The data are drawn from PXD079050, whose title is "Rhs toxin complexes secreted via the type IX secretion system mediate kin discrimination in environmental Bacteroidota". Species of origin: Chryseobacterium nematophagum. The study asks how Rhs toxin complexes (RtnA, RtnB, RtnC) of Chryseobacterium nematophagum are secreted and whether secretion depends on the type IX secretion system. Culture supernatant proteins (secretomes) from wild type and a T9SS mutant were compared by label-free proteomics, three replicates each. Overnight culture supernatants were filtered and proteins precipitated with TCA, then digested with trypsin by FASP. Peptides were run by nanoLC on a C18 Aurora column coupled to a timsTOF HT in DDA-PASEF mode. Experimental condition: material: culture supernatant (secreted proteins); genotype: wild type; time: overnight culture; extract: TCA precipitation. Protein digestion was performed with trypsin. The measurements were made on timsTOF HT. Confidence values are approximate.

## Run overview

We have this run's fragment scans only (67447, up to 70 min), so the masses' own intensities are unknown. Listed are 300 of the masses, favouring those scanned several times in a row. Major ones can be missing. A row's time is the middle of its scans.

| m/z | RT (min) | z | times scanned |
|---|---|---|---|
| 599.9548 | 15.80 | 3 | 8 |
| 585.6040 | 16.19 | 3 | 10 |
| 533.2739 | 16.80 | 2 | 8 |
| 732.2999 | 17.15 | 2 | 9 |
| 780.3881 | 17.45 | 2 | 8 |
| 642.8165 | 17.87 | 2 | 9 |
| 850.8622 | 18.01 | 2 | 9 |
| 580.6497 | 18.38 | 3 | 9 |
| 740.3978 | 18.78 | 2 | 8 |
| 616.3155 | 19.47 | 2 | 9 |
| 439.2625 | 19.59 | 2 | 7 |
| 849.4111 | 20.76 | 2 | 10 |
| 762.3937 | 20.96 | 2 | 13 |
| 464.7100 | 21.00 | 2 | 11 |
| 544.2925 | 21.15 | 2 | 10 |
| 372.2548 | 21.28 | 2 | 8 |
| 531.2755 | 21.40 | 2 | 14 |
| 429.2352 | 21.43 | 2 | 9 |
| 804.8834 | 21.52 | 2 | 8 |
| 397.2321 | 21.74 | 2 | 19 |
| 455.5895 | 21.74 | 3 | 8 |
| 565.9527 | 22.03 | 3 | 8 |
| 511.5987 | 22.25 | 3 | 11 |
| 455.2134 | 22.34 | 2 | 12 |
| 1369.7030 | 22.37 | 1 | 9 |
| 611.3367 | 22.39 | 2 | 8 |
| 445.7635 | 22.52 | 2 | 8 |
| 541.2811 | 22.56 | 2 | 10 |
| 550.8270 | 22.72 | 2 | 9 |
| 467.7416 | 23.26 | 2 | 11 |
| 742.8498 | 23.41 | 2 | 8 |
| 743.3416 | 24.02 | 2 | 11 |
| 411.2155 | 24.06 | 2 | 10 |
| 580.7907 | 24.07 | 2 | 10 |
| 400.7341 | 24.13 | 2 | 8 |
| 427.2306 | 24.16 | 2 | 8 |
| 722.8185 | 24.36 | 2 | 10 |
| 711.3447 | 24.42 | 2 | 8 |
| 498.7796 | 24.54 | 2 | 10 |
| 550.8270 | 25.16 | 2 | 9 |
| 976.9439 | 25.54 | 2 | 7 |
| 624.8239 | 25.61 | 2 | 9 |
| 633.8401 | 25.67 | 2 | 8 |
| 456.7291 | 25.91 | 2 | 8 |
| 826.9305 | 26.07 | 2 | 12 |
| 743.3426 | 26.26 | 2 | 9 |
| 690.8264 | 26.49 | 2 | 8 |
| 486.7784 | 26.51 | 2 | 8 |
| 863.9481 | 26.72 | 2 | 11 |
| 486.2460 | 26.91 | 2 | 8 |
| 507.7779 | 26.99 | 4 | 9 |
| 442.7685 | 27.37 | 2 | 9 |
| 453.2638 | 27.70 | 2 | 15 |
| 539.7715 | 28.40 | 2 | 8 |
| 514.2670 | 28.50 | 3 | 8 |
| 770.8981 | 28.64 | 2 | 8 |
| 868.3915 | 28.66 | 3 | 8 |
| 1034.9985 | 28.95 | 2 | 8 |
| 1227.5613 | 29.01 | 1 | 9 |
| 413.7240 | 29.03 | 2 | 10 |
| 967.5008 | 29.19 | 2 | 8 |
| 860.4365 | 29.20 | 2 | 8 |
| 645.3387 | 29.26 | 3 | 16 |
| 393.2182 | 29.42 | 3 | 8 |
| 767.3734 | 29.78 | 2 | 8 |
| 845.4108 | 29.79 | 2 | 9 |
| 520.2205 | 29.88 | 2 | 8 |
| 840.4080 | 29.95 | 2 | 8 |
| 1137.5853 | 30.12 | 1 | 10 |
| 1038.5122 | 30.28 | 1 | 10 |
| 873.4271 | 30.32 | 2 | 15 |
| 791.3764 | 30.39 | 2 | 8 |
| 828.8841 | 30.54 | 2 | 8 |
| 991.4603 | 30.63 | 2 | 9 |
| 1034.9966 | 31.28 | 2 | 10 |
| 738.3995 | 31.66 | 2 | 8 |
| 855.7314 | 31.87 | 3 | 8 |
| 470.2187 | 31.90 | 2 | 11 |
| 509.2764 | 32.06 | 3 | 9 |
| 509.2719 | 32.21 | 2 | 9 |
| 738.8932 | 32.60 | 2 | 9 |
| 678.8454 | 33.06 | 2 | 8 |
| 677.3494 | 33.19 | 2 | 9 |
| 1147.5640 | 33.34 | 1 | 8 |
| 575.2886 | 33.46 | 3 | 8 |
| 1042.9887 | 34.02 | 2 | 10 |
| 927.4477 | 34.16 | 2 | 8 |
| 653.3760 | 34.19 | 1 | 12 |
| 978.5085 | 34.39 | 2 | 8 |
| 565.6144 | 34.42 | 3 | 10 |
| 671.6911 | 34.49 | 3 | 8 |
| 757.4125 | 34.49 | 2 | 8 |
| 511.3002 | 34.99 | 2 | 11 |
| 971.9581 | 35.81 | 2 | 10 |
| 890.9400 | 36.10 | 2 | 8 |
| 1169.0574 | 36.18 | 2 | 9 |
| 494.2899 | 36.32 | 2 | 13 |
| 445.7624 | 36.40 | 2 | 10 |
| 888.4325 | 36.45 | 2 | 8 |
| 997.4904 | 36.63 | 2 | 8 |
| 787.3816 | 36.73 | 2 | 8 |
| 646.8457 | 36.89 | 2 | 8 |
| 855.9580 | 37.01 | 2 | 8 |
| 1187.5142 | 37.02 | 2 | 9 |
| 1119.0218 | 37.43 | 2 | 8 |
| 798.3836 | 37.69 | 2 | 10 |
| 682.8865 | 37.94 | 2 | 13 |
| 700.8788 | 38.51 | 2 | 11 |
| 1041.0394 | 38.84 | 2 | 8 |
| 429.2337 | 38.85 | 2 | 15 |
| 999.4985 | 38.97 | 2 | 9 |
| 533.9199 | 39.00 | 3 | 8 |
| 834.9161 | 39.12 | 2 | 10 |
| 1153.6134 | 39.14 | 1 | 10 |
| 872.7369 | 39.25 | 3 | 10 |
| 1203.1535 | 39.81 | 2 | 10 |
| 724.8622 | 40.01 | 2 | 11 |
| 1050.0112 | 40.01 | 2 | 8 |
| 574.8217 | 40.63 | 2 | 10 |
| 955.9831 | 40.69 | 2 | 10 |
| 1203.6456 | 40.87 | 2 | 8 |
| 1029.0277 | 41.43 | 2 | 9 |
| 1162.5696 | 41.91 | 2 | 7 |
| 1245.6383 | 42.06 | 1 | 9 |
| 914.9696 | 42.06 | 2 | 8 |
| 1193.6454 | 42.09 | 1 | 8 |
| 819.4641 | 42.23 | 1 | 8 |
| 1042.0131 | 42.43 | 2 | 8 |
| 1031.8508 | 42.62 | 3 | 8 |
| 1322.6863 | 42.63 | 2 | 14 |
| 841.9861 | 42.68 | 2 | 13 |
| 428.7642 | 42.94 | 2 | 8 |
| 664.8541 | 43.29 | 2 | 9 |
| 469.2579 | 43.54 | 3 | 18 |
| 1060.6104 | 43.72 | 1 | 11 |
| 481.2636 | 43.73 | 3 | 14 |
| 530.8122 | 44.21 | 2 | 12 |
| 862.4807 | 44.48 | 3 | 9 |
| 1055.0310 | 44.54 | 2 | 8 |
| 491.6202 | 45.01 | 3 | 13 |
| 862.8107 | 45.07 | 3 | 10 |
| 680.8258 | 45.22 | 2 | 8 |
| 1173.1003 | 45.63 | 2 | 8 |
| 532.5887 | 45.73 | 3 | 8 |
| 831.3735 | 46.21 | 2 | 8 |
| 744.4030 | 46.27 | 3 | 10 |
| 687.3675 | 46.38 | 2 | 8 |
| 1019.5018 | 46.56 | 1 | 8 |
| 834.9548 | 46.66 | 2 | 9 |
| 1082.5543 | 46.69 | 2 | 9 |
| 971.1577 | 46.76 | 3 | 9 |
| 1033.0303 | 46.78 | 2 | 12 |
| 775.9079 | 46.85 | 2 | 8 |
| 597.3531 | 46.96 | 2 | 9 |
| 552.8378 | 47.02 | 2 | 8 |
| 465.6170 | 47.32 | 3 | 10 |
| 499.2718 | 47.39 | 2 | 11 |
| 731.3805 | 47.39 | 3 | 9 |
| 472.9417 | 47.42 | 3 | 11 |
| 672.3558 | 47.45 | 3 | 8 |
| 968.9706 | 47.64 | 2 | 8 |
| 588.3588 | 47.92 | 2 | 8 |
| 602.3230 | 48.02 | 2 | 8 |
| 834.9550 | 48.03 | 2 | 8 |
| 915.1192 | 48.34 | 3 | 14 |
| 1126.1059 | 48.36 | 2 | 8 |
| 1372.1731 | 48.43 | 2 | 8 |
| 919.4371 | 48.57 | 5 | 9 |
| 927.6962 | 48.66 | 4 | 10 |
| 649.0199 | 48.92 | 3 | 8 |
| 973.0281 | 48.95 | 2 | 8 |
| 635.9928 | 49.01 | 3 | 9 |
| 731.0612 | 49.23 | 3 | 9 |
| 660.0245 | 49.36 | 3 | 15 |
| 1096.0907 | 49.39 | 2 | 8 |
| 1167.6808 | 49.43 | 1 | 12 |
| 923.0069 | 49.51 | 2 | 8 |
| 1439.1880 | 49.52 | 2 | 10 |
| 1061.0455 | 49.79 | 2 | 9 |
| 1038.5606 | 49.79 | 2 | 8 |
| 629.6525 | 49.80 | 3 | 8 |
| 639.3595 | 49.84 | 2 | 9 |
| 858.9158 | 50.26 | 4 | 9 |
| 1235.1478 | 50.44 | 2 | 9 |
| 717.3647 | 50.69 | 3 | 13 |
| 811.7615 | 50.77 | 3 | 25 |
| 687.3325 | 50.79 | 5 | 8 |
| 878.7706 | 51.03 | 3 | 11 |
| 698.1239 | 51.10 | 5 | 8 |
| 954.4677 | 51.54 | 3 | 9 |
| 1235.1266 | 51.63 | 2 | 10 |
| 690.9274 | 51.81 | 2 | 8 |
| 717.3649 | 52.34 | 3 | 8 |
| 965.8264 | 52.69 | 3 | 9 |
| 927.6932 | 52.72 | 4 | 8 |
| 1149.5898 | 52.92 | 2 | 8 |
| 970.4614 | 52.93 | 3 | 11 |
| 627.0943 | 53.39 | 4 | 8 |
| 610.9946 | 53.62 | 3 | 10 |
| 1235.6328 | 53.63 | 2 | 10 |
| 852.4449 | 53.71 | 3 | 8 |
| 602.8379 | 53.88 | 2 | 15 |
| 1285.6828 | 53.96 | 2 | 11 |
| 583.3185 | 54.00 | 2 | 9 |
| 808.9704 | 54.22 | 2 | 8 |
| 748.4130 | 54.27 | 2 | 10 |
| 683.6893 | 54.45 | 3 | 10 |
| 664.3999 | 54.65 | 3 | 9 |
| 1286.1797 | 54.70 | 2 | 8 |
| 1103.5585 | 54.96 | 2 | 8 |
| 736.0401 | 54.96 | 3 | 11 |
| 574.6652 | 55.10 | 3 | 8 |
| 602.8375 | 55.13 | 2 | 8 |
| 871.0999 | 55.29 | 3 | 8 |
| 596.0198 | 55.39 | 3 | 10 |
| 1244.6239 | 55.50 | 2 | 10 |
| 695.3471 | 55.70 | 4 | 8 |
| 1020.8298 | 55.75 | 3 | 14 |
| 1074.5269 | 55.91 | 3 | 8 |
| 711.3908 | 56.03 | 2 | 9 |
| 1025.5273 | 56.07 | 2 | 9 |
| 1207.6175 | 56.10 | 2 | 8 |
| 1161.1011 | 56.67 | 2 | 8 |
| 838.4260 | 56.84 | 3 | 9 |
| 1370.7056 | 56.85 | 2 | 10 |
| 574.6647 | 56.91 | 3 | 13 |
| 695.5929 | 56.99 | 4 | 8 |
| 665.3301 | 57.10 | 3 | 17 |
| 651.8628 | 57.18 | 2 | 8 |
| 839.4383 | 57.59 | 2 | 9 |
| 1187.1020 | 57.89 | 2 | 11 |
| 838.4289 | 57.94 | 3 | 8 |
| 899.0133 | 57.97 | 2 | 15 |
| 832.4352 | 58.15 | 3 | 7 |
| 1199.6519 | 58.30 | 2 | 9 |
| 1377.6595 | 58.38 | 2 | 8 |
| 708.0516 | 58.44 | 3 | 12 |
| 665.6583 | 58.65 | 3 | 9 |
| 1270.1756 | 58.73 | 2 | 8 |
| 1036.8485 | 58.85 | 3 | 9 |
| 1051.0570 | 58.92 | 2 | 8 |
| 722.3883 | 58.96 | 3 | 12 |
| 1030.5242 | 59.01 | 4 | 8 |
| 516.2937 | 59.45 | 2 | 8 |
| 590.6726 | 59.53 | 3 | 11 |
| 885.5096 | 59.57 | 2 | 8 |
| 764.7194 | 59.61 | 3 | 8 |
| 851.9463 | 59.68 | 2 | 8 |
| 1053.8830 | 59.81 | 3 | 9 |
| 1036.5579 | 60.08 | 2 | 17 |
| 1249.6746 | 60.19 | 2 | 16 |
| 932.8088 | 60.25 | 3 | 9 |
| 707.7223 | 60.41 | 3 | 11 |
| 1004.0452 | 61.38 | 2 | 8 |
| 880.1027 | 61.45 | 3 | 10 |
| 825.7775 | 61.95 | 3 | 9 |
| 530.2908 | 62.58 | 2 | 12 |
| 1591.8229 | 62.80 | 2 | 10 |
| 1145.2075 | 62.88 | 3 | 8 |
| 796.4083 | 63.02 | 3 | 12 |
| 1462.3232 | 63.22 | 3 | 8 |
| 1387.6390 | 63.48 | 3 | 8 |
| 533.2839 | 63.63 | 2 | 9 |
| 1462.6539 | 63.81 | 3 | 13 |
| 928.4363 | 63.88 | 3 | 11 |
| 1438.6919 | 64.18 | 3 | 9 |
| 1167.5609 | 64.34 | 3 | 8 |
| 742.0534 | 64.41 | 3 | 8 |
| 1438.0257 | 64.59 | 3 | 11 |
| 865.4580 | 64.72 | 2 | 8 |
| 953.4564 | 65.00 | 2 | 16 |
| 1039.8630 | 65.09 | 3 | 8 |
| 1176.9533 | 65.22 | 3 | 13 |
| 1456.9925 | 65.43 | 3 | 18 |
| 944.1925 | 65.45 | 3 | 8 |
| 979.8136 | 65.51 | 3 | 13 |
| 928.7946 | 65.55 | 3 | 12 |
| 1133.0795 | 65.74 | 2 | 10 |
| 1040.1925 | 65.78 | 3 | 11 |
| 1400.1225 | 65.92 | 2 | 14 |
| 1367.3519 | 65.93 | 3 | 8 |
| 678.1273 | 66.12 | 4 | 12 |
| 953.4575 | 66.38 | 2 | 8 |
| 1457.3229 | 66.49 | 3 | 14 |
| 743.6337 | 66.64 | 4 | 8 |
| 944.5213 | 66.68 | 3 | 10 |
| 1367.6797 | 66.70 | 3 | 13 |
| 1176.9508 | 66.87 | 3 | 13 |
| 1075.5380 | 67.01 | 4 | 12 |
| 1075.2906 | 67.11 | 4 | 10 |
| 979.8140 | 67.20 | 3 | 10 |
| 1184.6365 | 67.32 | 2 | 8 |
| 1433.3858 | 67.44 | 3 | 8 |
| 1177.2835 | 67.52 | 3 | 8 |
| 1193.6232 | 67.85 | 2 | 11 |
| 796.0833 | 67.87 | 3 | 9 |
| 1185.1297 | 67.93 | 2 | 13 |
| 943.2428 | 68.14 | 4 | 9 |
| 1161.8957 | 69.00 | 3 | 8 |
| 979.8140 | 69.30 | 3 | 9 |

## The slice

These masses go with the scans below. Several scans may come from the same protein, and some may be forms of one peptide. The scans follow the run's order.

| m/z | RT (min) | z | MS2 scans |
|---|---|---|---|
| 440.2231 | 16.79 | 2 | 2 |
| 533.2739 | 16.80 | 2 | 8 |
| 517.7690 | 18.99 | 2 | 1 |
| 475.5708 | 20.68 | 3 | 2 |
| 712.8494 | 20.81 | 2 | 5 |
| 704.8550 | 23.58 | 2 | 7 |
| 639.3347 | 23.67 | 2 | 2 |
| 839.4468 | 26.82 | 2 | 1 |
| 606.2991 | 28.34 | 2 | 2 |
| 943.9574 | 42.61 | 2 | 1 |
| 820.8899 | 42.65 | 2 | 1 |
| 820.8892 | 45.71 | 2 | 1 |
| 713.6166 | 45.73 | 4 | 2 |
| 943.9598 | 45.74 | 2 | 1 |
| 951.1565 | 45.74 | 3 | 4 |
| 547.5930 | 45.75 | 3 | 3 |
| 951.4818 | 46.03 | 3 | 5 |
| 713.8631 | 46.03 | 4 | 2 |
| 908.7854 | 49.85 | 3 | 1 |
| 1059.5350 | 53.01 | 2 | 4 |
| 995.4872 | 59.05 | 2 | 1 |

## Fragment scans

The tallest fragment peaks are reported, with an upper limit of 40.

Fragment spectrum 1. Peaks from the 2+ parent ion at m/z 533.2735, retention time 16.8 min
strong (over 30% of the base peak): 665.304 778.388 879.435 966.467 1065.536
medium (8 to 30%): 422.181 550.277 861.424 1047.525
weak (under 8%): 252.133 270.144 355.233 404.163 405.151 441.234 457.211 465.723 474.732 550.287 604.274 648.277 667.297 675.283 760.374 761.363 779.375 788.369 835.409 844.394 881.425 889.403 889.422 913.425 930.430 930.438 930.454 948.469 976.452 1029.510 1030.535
Proposed peptides:
1. VSTIDKC(cam)SR (0.99)
Protein: DUF4843 domain-containing protein (D1632_03605, A0A3M7LHJ0)
Fragment annotation: 270.14 b3-H2O+ | 404.16 internal DKC(cam) | 405.15 y3-NH3+ | 422.18 y3+ | 474.73 y8-H2O++ | 550.28 y4+ | 648.28 y5-NH3+ | 665.30 y5+ | 760.37 y6-H2O+ | 761.36 y6-NH3+ | 778.39 y6+ | 861.42 y7-H2O+ | 879.44 y7+ | 966.47 y8+ | 1065.54 precursor+

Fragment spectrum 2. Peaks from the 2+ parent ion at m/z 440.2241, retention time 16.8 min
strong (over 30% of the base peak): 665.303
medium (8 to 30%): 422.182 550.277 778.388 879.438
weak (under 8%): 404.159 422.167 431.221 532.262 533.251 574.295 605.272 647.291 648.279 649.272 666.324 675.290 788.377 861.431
Against scan 1, this peptide measures about 186.10 Da lighter. Recurring here: scan 1's y3+, y4+, y5+ and y6+.
Proposed peptides:
1. TIDKC(cam)SR (0.99)
Protein: DUF4843 domain-containing protein (D1632_03605, A0A3M7LHJ0)
Fragment annotation: 404.16 internal DKC(cam) | 422.18 y3+ | 431.22 precursor-H2O++ | 532.26 y4-H2O+ | 533.25 y4-NH3+ | 550.28 y4+ | 647.29 y5-H2O+ | 648.28 y5-NH3+ | 665.30 y5+ | 778.39 y6+ | 879.44 precursor+

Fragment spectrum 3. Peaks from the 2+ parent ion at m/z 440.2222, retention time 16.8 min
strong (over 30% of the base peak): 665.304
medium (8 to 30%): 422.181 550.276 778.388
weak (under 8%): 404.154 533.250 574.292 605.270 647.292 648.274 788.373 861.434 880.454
Same precursor as scan 2 and at about the same time. Shared peaks include that scan's y3+, y4+, y5+ and y6+.
Proposed peptides:
1. TIDKC(cam)SR (0.99)
Protein: DUF4843 domain-containing protein (D1632_03605, A0A3M7LHJ0)
Fragment annotation: 422.18 y3+ | 533.25 y4-NH3+ | 550.28 y4+ | 647.29 y5-H2O+ | 648.27 y5-NH3+ | 665.30 y5+ | 778.39 y6+

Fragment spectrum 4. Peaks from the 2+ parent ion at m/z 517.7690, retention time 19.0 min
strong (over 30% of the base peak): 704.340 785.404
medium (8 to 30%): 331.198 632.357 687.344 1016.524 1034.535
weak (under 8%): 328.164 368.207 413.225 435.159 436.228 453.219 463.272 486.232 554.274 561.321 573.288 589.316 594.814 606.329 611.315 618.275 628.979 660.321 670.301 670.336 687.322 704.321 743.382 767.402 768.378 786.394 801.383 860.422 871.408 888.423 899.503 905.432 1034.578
Proposed peptides:
1. IRMSTDPSK (0.90)
Protein: DUF4843 domain-containing protein (D1632_03605, A0A3M7LHJ0)
Fragment annotation: 331.20 y3+ | 561.32 a5+ | 589.32 b5+ | 704.34 b6+ | 888.42 b8+ | 1034.54 precursor+

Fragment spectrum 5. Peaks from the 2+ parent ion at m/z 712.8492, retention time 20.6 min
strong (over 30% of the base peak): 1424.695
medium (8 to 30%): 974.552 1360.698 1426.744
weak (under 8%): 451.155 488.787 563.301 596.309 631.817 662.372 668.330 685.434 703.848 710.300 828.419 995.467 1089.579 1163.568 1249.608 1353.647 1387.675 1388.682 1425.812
Proposed peptides:
1. M(ox)STDPSKVSTIDK (0.90)
Protein: DUF4843 domain-containing protein (D1632_03605, A0A3M7LHJ0)
Fragment annotation: 451.16 b4+ | 563.30 y5+ | 662.37 y6+ | 703.85 precursor-H2O++ | 974.55 y9+ | 1089.58 y10+ | 1163.57 b11+ | 1424.70 precursor+

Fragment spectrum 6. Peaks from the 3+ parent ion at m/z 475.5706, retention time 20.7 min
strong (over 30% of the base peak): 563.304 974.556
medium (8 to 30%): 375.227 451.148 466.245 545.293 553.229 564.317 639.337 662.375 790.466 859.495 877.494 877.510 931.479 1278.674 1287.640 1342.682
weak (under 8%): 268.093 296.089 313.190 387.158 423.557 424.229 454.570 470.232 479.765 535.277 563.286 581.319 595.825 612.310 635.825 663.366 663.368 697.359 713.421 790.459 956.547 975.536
Same neutral mass as scan 5, in a different charge state and at about the same time. Shared peaks include scan 5's b4+, y5+, y6+ and y9+.
Proposed peptides:
1. M(ox)STDPSKVSTIDK (0.99)
Protein: DUF4843 domain-containing protein (D1632_03605, A0A3M7LHJ0)
Fragment annotation: 313.19 internal PSK | 375.23 y3+ | 451.15 b4+ | 545.29 y10++ | 563.30 y5+ | 595.83 y11++ | 639.34 y12++ | 662.38 y6+ | 790.47 y7+ | 859.50 y8-H2O+ | 877.49 y8+ | 956.55 y9-H2O+ | 974.56 y9+

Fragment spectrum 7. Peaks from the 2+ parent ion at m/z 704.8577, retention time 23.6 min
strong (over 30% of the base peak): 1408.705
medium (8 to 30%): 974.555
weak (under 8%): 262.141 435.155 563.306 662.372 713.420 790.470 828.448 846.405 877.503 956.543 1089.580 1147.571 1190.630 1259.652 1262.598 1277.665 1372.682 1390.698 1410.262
Compared with scan 5, this peptide measures about 15.98 Da lighter. Recurring here: that scan's y5+, y6+, y9+ and y10+. Moved by the same mass: scan 5's b11+ to 1147.57.
Proposed peptides:
1. MSTDPSKVSTIDK (0.99)
Protein: DUF4843 domain-containing protein (D1632_03605, A0A3M7LHJ0)
Fragment annotation: 262.14 y2+ | 435.16 b4+ | 563.31 y5+ | 662.37 y6+ | 790.47 y7+ | 846.41 b8+ | 877.50 y8+ | 956.54 y9-H2O+ | 974.56 y9+ | 1089.58 y10+ | 1147.57 b11+ | 1190.63 y11+ | 1259.65 y12-H2O+ | 1262.60 b12+ | 1277.67 y12+ | 1408.71 precursor+

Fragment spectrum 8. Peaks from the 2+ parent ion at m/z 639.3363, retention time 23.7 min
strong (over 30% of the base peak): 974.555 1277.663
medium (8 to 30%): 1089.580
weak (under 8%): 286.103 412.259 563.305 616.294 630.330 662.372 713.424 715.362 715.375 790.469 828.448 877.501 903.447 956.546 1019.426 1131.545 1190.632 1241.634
Compared with scan 7, this peptide measures about 131.04 Da lighter. Recurring here: that scan's y5+, y6+, y7+, y8+, y9+, y10+ and y11+. Shifted by that mass: scan 7's b8+ to 715.36 (b7+ here), b12+ to 1131.55 (b11+ here).
Proposed peptides:
1. STDPSKVSTIDK (0.99)
Protein: DUF4843 domain-containing protein (D1632_03605, A0A3M7LHJ0)
Fragment annotation: 286.10 b3-H2O+ | 412.26 internal PSKV | 563.31 y5+ | 616.29 b6+ | 630.33 precursor-H2O++ | 662.37 y6+ | 715.36 b7+ | 790.47 y7+ | 877.50 y8+ | 903.45 b9+ | 956.55 y9-H2O+ | 974.56 y9+ | 1089.58 y10+ | 1131.55 b11+ | 1190.63 y11+ | 1277.66 precursor+

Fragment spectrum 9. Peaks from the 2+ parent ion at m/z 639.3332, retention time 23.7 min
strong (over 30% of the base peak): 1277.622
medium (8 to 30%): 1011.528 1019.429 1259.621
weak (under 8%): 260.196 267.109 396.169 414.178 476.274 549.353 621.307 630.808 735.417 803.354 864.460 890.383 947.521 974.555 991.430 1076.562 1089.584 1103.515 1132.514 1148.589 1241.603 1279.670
Proposed peptides:
1. STDPSKVSTIDK (0.70)
Protein: DUF4843 domain-containing protein (D1632_03605, A0A3M7LHJ0), if the peptide is right
Fragment annotation: 476.27 y4+ | 630.81 precursor-NH3++ | 974.56 y9+ | 1089.58 y10+

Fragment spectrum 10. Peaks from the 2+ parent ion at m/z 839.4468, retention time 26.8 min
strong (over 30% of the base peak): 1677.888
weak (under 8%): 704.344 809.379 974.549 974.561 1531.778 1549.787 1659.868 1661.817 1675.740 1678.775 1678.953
Against scan 7, this peptide measures about 269.18 Da heavier. Recurring here: scan 7's y9+. Shifted by that mass: scan 7's b4+ to 704.34 (b6+ here), b12+ to 1531.78 (b14+ here).
Proposed peptides:
1. IRMSTDPSKVSTIDK (0.60)
Protein: DUF4843 domain-containing protein (D1632_03605, A0A3M7LHJ0), if the peptide is right
Fragment annotation: 704.34 b6+ | 974.55 y9+ | 1531.78 b14+ | 1677.89 precursor+

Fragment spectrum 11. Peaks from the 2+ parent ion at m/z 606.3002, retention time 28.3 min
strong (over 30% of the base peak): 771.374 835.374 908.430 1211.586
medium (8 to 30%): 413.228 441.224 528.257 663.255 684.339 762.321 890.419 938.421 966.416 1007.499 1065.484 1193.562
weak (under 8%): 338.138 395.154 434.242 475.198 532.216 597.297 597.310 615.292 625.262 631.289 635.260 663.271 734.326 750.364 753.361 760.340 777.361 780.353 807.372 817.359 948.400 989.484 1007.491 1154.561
Proposed peptides:
1. GFVHSSYGMVK (0.99)
Protein: DUF4843 domain-containing protein (D1632_03605, A0A3M7LHJ0)
Fragment annotation: 338.14 internal SSY | 395.15 internal SSYG | 413.23 a4+ | 434.24 y4+ | 441.22 b4+ | 528.26 b5+ | 597.30 precursor-H2O++ | 597.31 y5+ | 615.29 b6+ | 684.34 y6+ | 753.36 y7-H2O+ | 760.34 b7-H2O+ | 771.37 y7+ | 817.36 b8-H2O+ | 835.37 b8+ | 890.42 y8-H2O+ | 908.43 y8+ | 938.42 a9+ | 948.40 b9-H2O+ | 966.42 b9+ | 989.48 y9-H2O+ | 1007.50 y9+ | 1065.48 b10+ | 1154.56 y10+ | 1211.59 precursor+

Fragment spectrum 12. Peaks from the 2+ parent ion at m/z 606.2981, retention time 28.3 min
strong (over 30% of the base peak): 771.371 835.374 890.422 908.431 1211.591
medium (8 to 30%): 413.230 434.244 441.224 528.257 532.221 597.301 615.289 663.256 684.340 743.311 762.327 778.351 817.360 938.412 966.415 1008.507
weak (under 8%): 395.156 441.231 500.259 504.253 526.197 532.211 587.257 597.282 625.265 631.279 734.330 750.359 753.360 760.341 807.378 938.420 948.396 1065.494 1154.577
Same precursor as scan 11 and at about the same time. The peaks in common include that scan's b8+, b9+, y4+, y5+, y6+, y7+, y8+ and y10+.
Proposed peptides:
1. GFVHSSYGMVK (0.99)
Protein: DUF4843 domain-containing protein (D1632_03605, A0A3M7LHJ0)
Fragment annotation: 395.16 internal SSYG | 413.23 a4+ | 434.24 y4+ | 441.22 b4+ | 500.26 a5+ | 504.25 y9++ | 528.26 b5+ | 597.28 b6-H2O+ | 597.30 y5+ | 615.29 b6+ | 684.34 y6+ | 750.36 a7+ | 753.36 y7-H2O+ | 760.34 b7-H2O+ | 771.37 y7+ | 778.35 b7+ | 807.38 a8+ | 817.36 b8-H2O+ | 835.37 b8+ | 890.42 y8-H2O+ | 908.43 y8+ | 938.42 a9+ | 948.40 b9-H2O+ | 966.42 b9+ | 1154.58 y10+ | 1211.59 precursor+

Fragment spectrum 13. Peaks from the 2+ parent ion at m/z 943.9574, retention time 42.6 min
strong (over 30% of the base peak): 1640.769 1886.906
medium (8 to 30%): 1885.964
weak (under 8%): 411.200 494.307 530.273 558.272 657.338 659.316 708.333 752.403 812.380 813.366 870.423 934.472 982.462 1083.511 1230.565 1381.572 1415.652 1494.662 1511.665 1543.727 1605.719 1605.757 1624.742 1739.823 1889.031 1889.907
Proposed peptides:
1. FVPQGQFTDDSGNPHIK (0.99)
Protein: DUF4843 domain-containing protein (D1632_03605, A0A3M7LHJ0)
Fragment annotation: 411.20 internal PQGQ | 494.31 y4+ | 558.27 internal PQGQF | 657.34 b6+ | 659.32 internal PQGQFT | 708.33 y13++ | 752.40 y7+ | 812.38 y15-NH3++ | 870.42 y16++ | 982.46 y9+ | 1083.51 y10+ | 1230.57 y11+ | 1415.65 y13+ | 1543.73 y14+ | 1640.77 y15+ | 1739.82 y16+ | 1886.91 precursor+

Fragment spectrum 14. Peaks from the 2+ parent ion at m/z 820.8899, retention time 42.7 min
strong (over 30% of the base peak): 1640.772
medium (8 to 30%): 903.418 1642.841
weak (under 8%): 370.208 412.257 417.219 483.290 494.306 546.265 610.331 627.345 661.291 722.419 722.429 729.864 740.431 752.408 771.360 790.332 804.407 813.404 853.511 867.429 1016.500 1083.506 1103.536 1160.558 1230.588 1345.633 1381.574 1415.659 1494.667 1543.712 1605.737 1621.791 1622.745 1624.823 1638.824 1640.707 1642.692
Relative to scan 13, this peptide measures about 246.13 Da lighter. The peaks in common include scan 13's y4+, y7+, y10+, y11+, y13+ and y14+.
Proposed peptides:
1. PQGQFTDDSGNPHIK (0.90)
Protein: DUF4843 domain-containing protein (D1632_03605, A0A3M7LHJ0)
Fragment annotation: 494.31 y4+ | 752.41 y7+ | 867.43 y8+ | 1083.51 y10+ | 1230.59 y11+ | 1381.57 b13+ | 1415.66 y13+ | 1494.67 b14+ | 1543.71 y14+ | 1640.77 precursor+

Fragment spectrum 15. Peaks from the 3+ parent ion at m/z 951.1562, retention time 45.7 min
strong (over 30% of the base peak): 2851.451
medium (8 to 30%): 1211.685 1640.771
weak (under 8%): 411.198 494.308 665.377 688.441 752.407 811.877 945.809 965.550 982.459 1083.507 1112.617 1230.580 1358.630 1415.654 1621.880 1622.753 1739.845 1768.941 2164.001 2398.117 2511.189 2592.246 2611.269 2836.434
Relative to scan 13, this peptide measures about 964.55 Da heavier. Recurring here: that scan's y4+, y7+, y9+, y10+, y11+, y13+, y15+ and y16+. Moved by the same mass: scan 13's b6+ to 1621.88 (b14+ here).
Proposed peptides:
1. KLVIYANYFVPQGQFTDDSGNPHIK (0.99)
Protein: DUF4843 domain-containing protein (D1632_03605, A0A3M7LHJ0)
Fragment annotation: 411.20 internal PQGQ | 494.31 y4+ | 665.38 y6+ | 688.44 b6+ | 752.41 y7+ | 811.88 y15-H2O++ | 965.55 b8+ | 982.46 y9+ | 1083.51 y10+ | 1112.62 b9+ | 1211.69 b10+ | 1230.58 y11+ | 1358.63 y12+ | 1415.65 y13+ | 1621.88 b14+ | 1622.75 y15-H2O+ | 1640.77 y15+ | 1739.85 y16+ | 1768.94 b15+ | 2164.00 y19+ | 2398.12 y21+ | 2511.19 y22+ | 2592.25 b23+ | 2851.45 precursor+

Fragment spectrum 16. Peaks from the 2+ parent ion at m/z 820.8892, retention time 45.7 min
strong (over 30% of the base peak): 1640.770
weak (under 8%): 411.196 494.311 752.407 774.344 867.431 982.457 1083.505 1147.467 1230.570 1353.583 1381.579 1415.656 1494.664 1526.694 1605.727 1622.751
The same precursor as scan 14, but 3 min later. Shared peaks include that scan's b13+, b14+, y4+, y7+, y8+, y10+, y11+ and y13+.
Proposed peptides:
1. PQGQFTDDSGNPHIK (0.99)
Protein: DUF4843 domain-containing protein (D1632_03605, A0A3M7LHJ0)
Fragment annotation: 411.20 b4+ | 494.31 y4+ | 752.41 y7+ | 774.34 b7+ | 867.43 y8+ | 982.46 y9+ | 1083.51 y10+ | 1147.47 b11+ | 1230.57 y11+ | 1353.58 a13+ | 1381.58 b13+ | 1415.66 y13+ | 1494.66 b14+ | 1526.69 y14-NH3+ | 1640.77 precursor+

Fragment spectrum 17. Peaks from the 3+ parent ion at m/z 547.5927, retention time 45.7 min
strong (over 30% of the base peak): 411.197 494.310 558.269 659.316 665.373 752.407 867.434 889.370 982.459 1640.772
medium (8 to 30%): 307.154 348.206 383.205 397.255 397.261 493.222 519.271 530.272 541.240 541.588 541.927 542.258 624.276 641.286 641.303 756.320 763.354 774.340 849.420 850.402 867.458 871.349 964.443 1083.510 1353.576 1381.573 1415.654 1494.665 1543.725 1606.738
Same neutral mass as scan 16, at another charge and at about the same time. Recurring here: scan 16's b13+, b14+, y4+, y7+, y8+, y9+, y10+ and y13+.
Proposed peptides:
1. PQGQFTDDSGNPHIK (0.99)
Protein: DUF4843 domain-containing protein (D1632_03605, A0A3M7LHJ0)
Fragment annotation: 348.21 internal PHI | 383.21 a4+ | 397.26 y3+ | 411.20 b4+ | 494.31 y4+ | 530.27 a5+ | 541.24 b5-NH3+ | 541.59 precursor-H2O+++ | 541.93 precursor-H2O+++ 13C | 542.26 y10++ | 558.27 b5+ | 641.30 b6-H2O+ | 659.32 b6+ | 665.37 y6+ | 752.41 y7+ | 763.35 y14-H2O++ | 774.34 b7+ | 849.42 y8-H2O+ | 850.40 y8-NH3+ | 867.43 y8+ | 889.37 b8+ | 964.44 y9-H2O+ | 982.46 y9+ | 1083.51 y10+ | 1353.58 a13+ | 1381.57 b13+ | 1415.65 y13+ | 1494.67 b14+ | 1543.73 y14+ | 1640.77 precursor+

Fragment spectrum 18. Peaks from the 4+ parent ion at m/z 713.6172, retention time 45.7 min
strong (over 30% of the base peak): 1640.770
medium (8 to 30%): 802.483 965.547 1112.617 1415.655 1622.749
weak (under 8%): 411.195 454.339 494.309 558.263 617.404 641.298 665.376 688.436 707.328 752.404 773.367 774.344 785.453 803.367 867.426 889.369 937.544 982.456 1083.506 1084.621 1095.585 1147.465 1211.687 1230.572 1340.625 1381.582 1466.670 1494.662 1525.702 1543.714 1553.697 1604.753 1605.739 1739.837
Same neutral mass as scan 15, in a different charge state and at about the same time. Recurring here: scan 15's y6+, y7+, y9+, y10+, y11+, y13+, y15+ and y16+.
Proposed peptides:
1. KLVIYANYFVPQGQFTDDSGNPHIK (0.99)
Protein: DUF4843 domain-containing protein (D1632_03605, A0A3M7LHJ0)
Fragment annotation: 454.34 b4+ | 494.31 y4+ | 617.40 b5+ | 665.38 y6+ | 688.44 b6+ | 752.40 y7+ | 785.45 b7-NH3+ | 802.48 b7+ | 867.43 y8+ | 965.55 b8+ | 982.46 y9+ | 1083.51 y10+ | 1084.62 a9+ | 1095.59 b9-NH3+ | 1112.62 b9+ | 1211.69 b10+ | 1230.57 y11+ | 1340.63 y12-H2O+ | 1415.66 y13+ | 1525.70 y14-H2O+ | 1543.71 y14+ | 1622.75 y15-H2O+ | 1640.77 y15+ | 1739.84 y16+

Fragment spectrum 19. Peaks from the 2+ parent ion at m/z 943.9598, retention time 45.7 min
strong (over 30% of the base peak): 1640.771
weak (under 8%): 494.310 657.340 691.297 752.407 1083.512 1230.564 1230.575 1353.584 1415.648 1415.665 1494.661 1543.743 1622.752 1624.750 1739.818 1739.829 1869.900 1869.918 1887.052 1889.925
Same precursor as scan 13, but 3 min later. Recurring here: that scan's y4+, y7+, y10+, y11+, y13+, y14+, y15+ and y16+.
Proposed peptides:
1. FVPQGQFTDDSGNPHIK (0.99)
Protein: DUF4843 domain-containing protein (D1632_03605, A0A3M7LHJ0)
Fragment annotation: 494.31 y4+ | 657.34 b6+ | 752.41 y7+ | 1083.51 y10+ | 1230.58 y11+ | 1415.65 y13+ | 1543.74 y14+ | 1622.75 y15-H2O+ | 1640.77 y15+ | 1739.83 y16+

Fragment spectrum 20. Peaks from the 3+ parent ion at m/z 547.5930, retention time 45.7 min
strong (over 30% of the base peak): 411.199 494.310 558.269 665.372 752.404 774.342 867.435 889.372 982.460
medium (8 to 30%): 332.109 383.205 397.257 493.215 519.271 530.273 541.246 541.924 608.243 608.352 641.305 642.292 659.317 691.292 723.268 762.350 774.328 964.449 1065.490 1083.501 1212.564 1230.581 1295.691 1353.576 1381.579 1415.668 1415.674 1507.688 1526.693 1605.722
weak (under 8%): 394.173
Same precursor as scan 17 and at about the same time. Shared peaks include scan 17's y3+, y4+, y6+, y7+, y8+, y9+, y10+ and y13+.
Proposed peptides:
1. PQGQFTDDSGNPHIK (0.99)
Protein: DUF4843 domain-containing protein (D1632_03605, A0A3M7LHJ0)
Fragment annotation: 332.11 internal TDD | 383.21 a4+ | 394.17 b4-NH3+ | 397.26 y3+ | 411.20 b4+ | 494.31 y4+ | 530.27 a5+ | 541.25 b5-NH3+ | 541.92 precursor-NH3+++ | 558.27 b5+ | 608.35 y5+ | 641.31 b6-H2O+ | 642.29 b6-NH3+ | 659.32 b6+ | 665.37 y6+ | 691.29 b13++ | 752.40 y7+ | 774.34 b7+ | 867.44 y8+ | 889.37 b8+ | 964.45 y9-H2O+ | 982.46 y9+ | 1065.49 y10-H2O+ | 1083.50 y10+ | 1212.56 y11-H2O+ | 1230.58 y11+ | 1353.58 a13+ | 1381.58 b13+ | 1415.67 y13+ | 1526.69 y14-NH3+

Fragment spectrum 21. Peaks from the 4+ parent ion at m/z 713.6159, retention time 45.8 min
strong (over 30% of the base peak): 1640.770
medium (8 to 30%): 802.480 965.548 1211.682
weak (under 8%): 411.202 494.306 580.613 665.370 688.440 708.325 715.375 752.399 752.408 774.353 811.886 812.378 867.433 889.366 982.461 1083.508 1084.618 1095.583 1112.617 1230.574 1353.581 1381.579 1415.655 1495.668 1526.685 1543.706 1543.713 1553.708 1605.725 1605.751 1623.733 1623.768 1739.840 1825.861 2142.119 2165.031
Same precursor as scan 18 and at about the same time. Shared peaks include that scan's y8+, y9+, y10+, y11+, y13+, y14+, y15+ and y16+.
Proposed peptides:
1. KLVIYANYFVPQGQFTDDSGNPHIK (0.99)
Protein: DUF4843 domain-containing protein (D1632_03605, A0A3M7LHJ0)
Fragment annotation: 411.20 internal PQGQ | 494.31 y4+ | 580.61 y16+++ | 665.37 y6+ | 688.44 b6+ | 708.33 y13++ | 752.41 y7+ | 802.48 b7+ | 811.89 y15-H2O++ | 812.38 y15-NH3++ | 867.43 y8+ | 965.55 b8+ | 982.46 y9+ | 1083.51 y10+ | 1084.62 a9+ | 1095.58 b9-NH3+ | 1112.62 b9+ | 1211.68 b10+ | 1230.57 y11+ | 1415.66 y13+ | 1526.69 y14-NH3+ | 1543.71 y14+ | 1623.73 y15-NH3+ | 1640.77 y15+ | 1739.84 y16+

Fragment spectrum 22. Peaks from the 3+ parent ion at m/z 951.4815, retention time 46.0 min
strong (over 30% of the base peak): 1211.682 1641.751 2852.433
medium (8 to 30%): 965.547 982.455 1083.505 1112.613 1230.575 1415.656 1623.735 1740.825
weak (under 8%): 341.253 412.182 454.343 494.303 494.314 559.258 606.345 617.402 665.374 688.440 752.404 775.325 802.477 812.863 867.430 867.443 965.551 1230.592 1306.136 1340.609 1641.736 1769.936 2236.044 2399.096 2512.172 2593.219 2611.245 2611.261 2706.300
Against scan 15, the neutral mass is about 0.98 Da heavier. Shared peaks include scan 15's b10+, y4+, y6+, y7+, y9+, y10+, y11+ and y13+. Shifted by that mass: scan 15's b15+ to 1769.94, b23+ to 2593.22, y15+ to 1641.75, y16+ to 1740.83, y21+ to 2399.10.
Proposed peptides:
1. KLVIYANYFVPQ(deam)GQFTDDSGNPHIK (0.95)
Protein: DUF4843 domain-containing protein (D1632_03605, A0A3M7LHJ0)
Fragment annotation: 341.25 b3+ | 412.18 internal PQ(deam)GQ | 454.34 b4+ | 494.31 y4+ | 606.35 b10++ | 617.40 b5+ | 665.37 y6+ | 688.44 b6+ | 752.40 y7+ | 802.48 b7+ | 812.86 y15-NH3++ | 867.43 y8+ | 965.55 b8+ | 982.46 y9+ | 1083.51 y10+ | 1112.61 b9+ | 1211.68 b10+ | 1230.58 y11+ | 1306.14 y23++ | 1340.61 y12-H2O+ | 1415.66 y13+ | 1623.74 y15-H2O+ | 1641.75 y15+ | 1740.83 y16+ | 1769.94 b15+ | 2236.04 y20+ | 2399.10 y21+ | 2512.17 y22+ | 2593.22 b23+ | 2611.25 y23+ | 2706.30 b24+ | 2852.43 precursor+

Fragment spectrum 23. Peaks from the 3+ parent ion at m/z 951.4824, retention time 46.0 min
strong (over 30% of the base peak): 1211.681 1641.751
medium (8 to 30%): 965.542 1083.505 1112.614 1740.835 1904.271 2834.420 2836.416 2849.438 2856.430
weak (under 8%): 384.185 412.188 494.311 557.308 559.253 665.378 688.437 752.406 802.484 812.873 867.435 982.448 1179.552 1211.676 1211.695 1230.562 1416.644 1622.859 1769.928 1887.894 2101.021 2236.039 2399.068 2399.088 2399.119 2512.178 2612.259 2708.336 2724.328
The same precursor as scan 22 and at about the same time. A modification may sit on another residue here, which would move the fragments between the two sites. Shared peaks include scan 22's y9+, y10+, y11+, y15+, y16+, y20+, y21+ and y22+.
Proposed peptides:
1. KLVIYANYFVPQGQ(deam)FTDDSGNPHIK (0.95)
Protein: DUF4843 domain-containing protein (D1632_03605, A0A3M7LHJ0)
Fragment annotation: 494.31 y4+ | 559.25 internal PQGQ(deam)F | 665.38 y6+ | 688.44 b6+ | 752.41 y7+ | 802.48 b7+ | 812.87 y15-NH3++ | 867.44 y8+ | 965.54 b8+ | 982.45 y9+ | 1083.51 y10+ | 1112.61 b9+ | 1211.68 b10+ | 1230.56 y11+ | 1416.64 y13+ | 1622.86 b14+ | 1641.75 y15+ | 1740.84 y16+ | 1769.93 b15+ | 1887.89 y17+ | 2101.02 b18+ | 2236.04 y20+ | 2399.09 y21+ | 2512.18 y22+ | 2724.33 y24+

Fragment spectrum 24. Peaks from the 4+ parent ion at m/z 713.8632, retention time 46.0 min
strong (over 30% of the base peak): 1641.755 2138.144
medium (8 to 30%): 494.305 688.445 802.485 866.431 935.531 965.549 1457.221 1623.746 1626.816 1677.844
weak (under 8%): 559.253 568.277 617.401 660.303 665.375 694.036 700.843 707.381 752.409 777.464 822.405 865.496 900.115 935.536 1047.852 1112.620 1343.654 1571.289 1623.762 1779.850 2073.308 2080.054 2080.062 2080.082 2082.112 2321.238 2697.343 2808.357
Same neutral mass as scan 22, at another charge and at about the same time. Shared peaks include scan 22's b6+, b7+, b8+, b9+, y4+, y6+, y7+ and y15+.
Proposed peptides:
1. KLVIYANYFVPQ(deam)GQFTDDSGNPHIK (0.50)
2. KLVIYANYFVPQGQ(deam)FTDDSGNPHIK (0.35)
The peaks do not settle the modification site.
Protein: DUF4843 domain-containing protein (D1632_03605, A0A3M7LHJ0)
Fragment annotation, assuming the first: 494.31 y4+ | 559.25 internal PQ(deam)GQF | 617.40 b5+ | 660.30 internal PQ(deam)GQFT | 665.38 y6+ | 688.45 b6+ | 752.41 y7+ | 802.49 b7+ | 965.55 b8+ | 1112.62 b9+ | 1623.75 y15-H2O+ | 1641.76 y15+

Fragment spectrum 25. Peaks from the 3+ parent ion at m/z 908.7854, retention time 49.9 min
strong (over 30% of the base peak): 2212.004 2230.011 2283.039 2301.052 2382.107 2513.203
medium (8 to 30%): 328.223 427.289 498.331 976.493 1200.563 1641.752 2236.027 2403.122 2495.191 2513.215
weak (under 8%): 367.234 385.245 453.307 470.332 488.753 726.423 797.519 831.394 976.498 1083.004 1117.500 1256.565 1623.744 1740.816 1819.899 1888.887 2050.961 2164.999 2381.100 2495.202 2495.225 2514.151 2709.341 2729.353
Proposed peptides:
1. LVIYANYFVPQ(deam)GQFTDDSGNPHIK (0.25)
2. LVIYANYFVPQGQ(deam)FTDDSGNPHIK (0.20)
3. LVIYANYFVPQGQFTDDSGN(deam)PHIK (0.10)
The peaks do not settle the modification site.
Protein: DUF4843 domain-containing protein (D1632_03605, A0A3M7LHJ0), if the peptide is right
Fragment annotation, assuming the first: 1083.00 y19++ | 1623.74 y15-H2O+ | 1641.75 y15+ | 1740.82 y16+ | 2050.96 y18+ | 2165.00 y19+ | 2236.03 y20+ | 2381.10 y21-H2O+ | 2382.11 y21-NH3+ | 2495.19 y22-NH3+

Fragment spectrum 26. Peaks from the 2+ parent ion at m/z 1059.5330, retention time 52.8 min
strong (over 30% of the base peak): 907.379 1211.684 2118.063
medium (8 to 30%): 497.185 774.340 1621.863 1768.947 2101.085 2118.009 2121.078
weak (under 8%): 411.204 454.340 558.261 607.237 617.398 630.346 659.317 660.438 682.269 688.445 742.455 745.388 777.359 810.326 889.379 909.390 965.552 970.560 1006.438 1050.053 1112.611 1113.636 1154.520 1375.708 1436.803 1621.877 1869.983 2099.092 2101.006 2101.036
Against scan 21, this peptide measures about 733.38 Da lighter. Recurring here: scan 21's b6+, b8+, b9+ and b10+. Moved by the same mass: that scan's y11+ to 497.19 (y4+ here), y13+ to 682.27 (y6+ here), y14+ to 810.33 (y7+ here), y15+ to 907.38 (y8+ here), y16+ to 1006.44 (y9+ here).
Proposed peptides:
1. KLVIYANYFVPQGQFTDD (0.99)
Protein: DUF4843 domain-containing protein (D1632_03605, A0A3M7LHJ0)
Fragment annotation: 454.34 b4+ | 497.19 y4+ | 607.24 y5-H2O+ | 617.40 b5+ | 659.32 internal PQGQFT | 682.27 y6+ | 688.45 b6+ | 810.33 y7+ | 889.38 y8-H2O+ | 907.38 y8+ | 965.55 b8+ | 1006.44 y9+ | 1112.61 b9+ | 1211.68 b10+ | 1436.80 b12+ | 1621.88 b14+ | 1768.95 b15+ | 1869.98 b16+ | 2118.06 precursor+

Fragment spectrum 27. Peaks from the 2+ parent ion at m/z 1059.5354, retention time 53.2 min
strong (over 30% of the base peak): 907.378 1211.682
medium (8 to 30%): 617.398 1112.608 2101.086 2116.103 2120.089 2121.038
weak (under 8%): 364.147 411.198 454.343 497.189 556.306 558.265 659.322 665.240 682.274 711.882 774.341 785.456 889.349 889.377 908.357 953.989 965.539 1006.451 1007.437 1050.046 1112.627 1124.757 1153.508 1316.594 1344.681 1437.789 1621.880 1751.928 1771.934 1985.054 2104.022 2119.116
Same precursor as scan 26 and at about the same time. Recurring here: that scan's b8+, b9+, b10+, b14+, y4+, y6+, y8+ and y9+.
Proposed peptides:
1. KLVIYANYFVPQGQFTDD (0.99)
Protein: DUF4843 domain-containing protein (D1632_03605, A0A3M7LHJ0)
Fragment annotation: 411.20 internal PQGQ | 454.34 b4+ | 497.19 y4+ | 558.27 internal PQGQF | 617.40 b5+ | 665.24 y6-NH3+ | 682.27 y6+ | 785.46 b7-NH3+ | 889.38 y8-H2O+ | 907.38 y8+ | 965.54 b8+ | 1006.45 y9+ | 1112.61 b9+ | 1153.51 y10+ | 1211.68 b10+ | 1316.59 y11+ | 1621.88 b14+ | 1751.93 b15-NH3+ | 1985.05 b17+

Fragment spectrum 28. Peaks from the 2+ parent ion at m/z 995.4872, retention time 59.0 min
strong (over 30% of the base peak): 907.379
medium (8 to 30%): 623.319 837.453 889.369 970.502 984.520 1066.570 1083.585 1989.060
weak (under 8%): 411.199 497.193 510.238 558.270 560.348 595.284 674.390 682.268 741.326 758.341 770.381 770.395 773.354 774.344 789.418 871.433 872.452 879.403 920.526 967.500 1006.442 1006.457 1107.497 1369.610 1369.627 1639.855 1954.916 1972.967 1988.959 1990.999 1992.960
Relative to scan 26, this peptide measures about 128.09 Da lighter. The peaks in common include scan 26's y4+, y6+, y8+ and y9+. Moved by the same mass: scan 26's b6+ to 560.35 (b5+ here), b8+ to 837.45 (b7+ here), b9+ to 984.52 (b8+ here), b10+ to 1083.59 (b9+ here).
Proposed peptides:
1. LVIYANYFVPQGQFTDD (0.90)
Protein: DUF4843 domain-containing protein (D1632_03605, A0A3M7LHJ0)
Fragment annotation: 411.20 internal PQGQ | 497.19 y4+ | 558.27 internal PQGQF | 560.35 b5+ | 674.39 b6+ | 682.27 y6+ | 837.45 b7+ | 889.37 y8-H2O+ | 907.38 y8+ | 967.50 b8-NH3+ | 984.52 b8+ | 1006.44 y9+ | 1066.57 b9-NH3+ | 1083.59 b9+

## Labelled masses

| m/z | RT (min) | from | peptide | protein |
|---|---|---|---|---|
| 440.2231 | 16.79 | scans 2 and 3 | TIDKC(cam)SR | DUF4843 domain-containing protein (A0A3M7LHJ0) |
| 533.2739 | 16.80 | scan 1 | VSTIDKC(cam)SR | DUF4843 domain-containing protein (A0A3M7LHJ0) |
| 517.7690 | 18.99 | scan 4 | IRMSTDPSK | DUF4843 domain-containing protein (A0A3M7LHJ0) |
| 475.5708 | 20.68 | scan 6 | M(ox)STDPSKVSTIDK | DUF4843 domain-containing protein (A0A3M7LHJ0) |
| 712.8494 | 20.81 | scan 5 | M(ox)STDPSKVSTIDK | DUF4843 domain-containing protein (A0A3M7LHJ0) |
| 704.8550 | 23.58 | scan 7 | MSTDPSKVSTIDK | DUF4843 domain-containing protein (A0A3M7LHJ0) |
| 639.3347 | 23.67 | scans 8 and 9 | STDPSKVSTIDK | DUF4843 domain-containing protein (A0A3M7LHJ0) |
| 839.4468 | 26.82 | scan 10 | IRMSTDPSKVSTIDK (uncertain) | DUF4843 domain-containing protein (A0A3M7LHJ0), if the peptide is right |
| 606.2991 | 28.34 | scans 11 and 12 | GFVHSSYGMVK | DUF4843 domain-containing protein (A0A3M7LHJ0) |
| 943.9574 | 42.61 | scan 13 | FVPQGQFTDDSGNPHIK | DUF4843 domain-containing protein (A0A3M7LHJ0) |
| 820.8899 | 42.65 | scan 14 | PQGQFTDDSGNPHIK | DUF4843 domain-containing protein (A0A3M7LHJ0) |
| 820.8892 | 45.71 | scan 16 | PQGQFTDDSGNPHIK | DUF4843 domain-containing protein (A0A3M7LHJ0) |
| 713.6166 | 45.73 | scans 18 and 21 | KLVIYANYFVPQGQFTDDSGNPHIK | DUF4843 domain-containing protein (A0A3M7LHJ0) |
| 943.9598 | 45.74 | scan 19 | FVPQGQFTDDSGNPHIK | DUF4843 domain-containing protein (A0A3M7LHJ0) |
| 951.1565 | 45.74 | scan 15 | KLVIYANYFVPQGQFTDDSGNPHIK | DUF4843 domain-containing protein (A0A3M7LHJ0) |
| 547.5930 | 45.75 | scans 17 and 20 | PQGQFTDDSGNPHIK | DUF4843 domain-containing protein (A0A3M7LHJ0) |
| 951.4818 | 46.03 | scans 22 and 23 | KLVIYANYFVPQ(deam)GQFTDDSGNPHIK | DUF4843 domain-containing protein (A0A3M7LHJ0) |
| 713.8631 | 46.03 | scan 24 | KLVIYANYFVPQ(deam)GQFTDDSGNPHIK (site uncertain) | DUF4843 domain-containing protein (A0A3M7LHJ0) |
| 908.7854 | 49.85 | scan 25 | LVIYANYFVPQ(deam)GQFTDDSGNPHIK (only a guess) | DUF4843 domain-containing protein (A0A3M7LHJ0), if the peptide is right |
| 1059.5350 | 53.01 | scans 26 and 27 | KLVIYANYFVPQGQFTDD | DUF4843 domain-containing protein (A0A3M7LHJ0) |
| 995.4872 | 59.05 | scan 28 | LVIYANYFVPQGQFTDD | DUF4843 domain-containing protein (A0A3M7LHJ0) |

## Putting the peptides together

- Scans 1, 2, 3, 4, 5, 6, 7, 8, 11, 12, 13, 14, 15, 16, 17, 18, 19, 20, 21, 22, 23, 24, 26, 27 and 28: 11 peptides of DUF4843 domain-containing protein (D1632_03605, A0A3M7LHJ0). These scans cover residues 215-268 of its 274 residues. Scans 9, 10 and 25 may belong here too.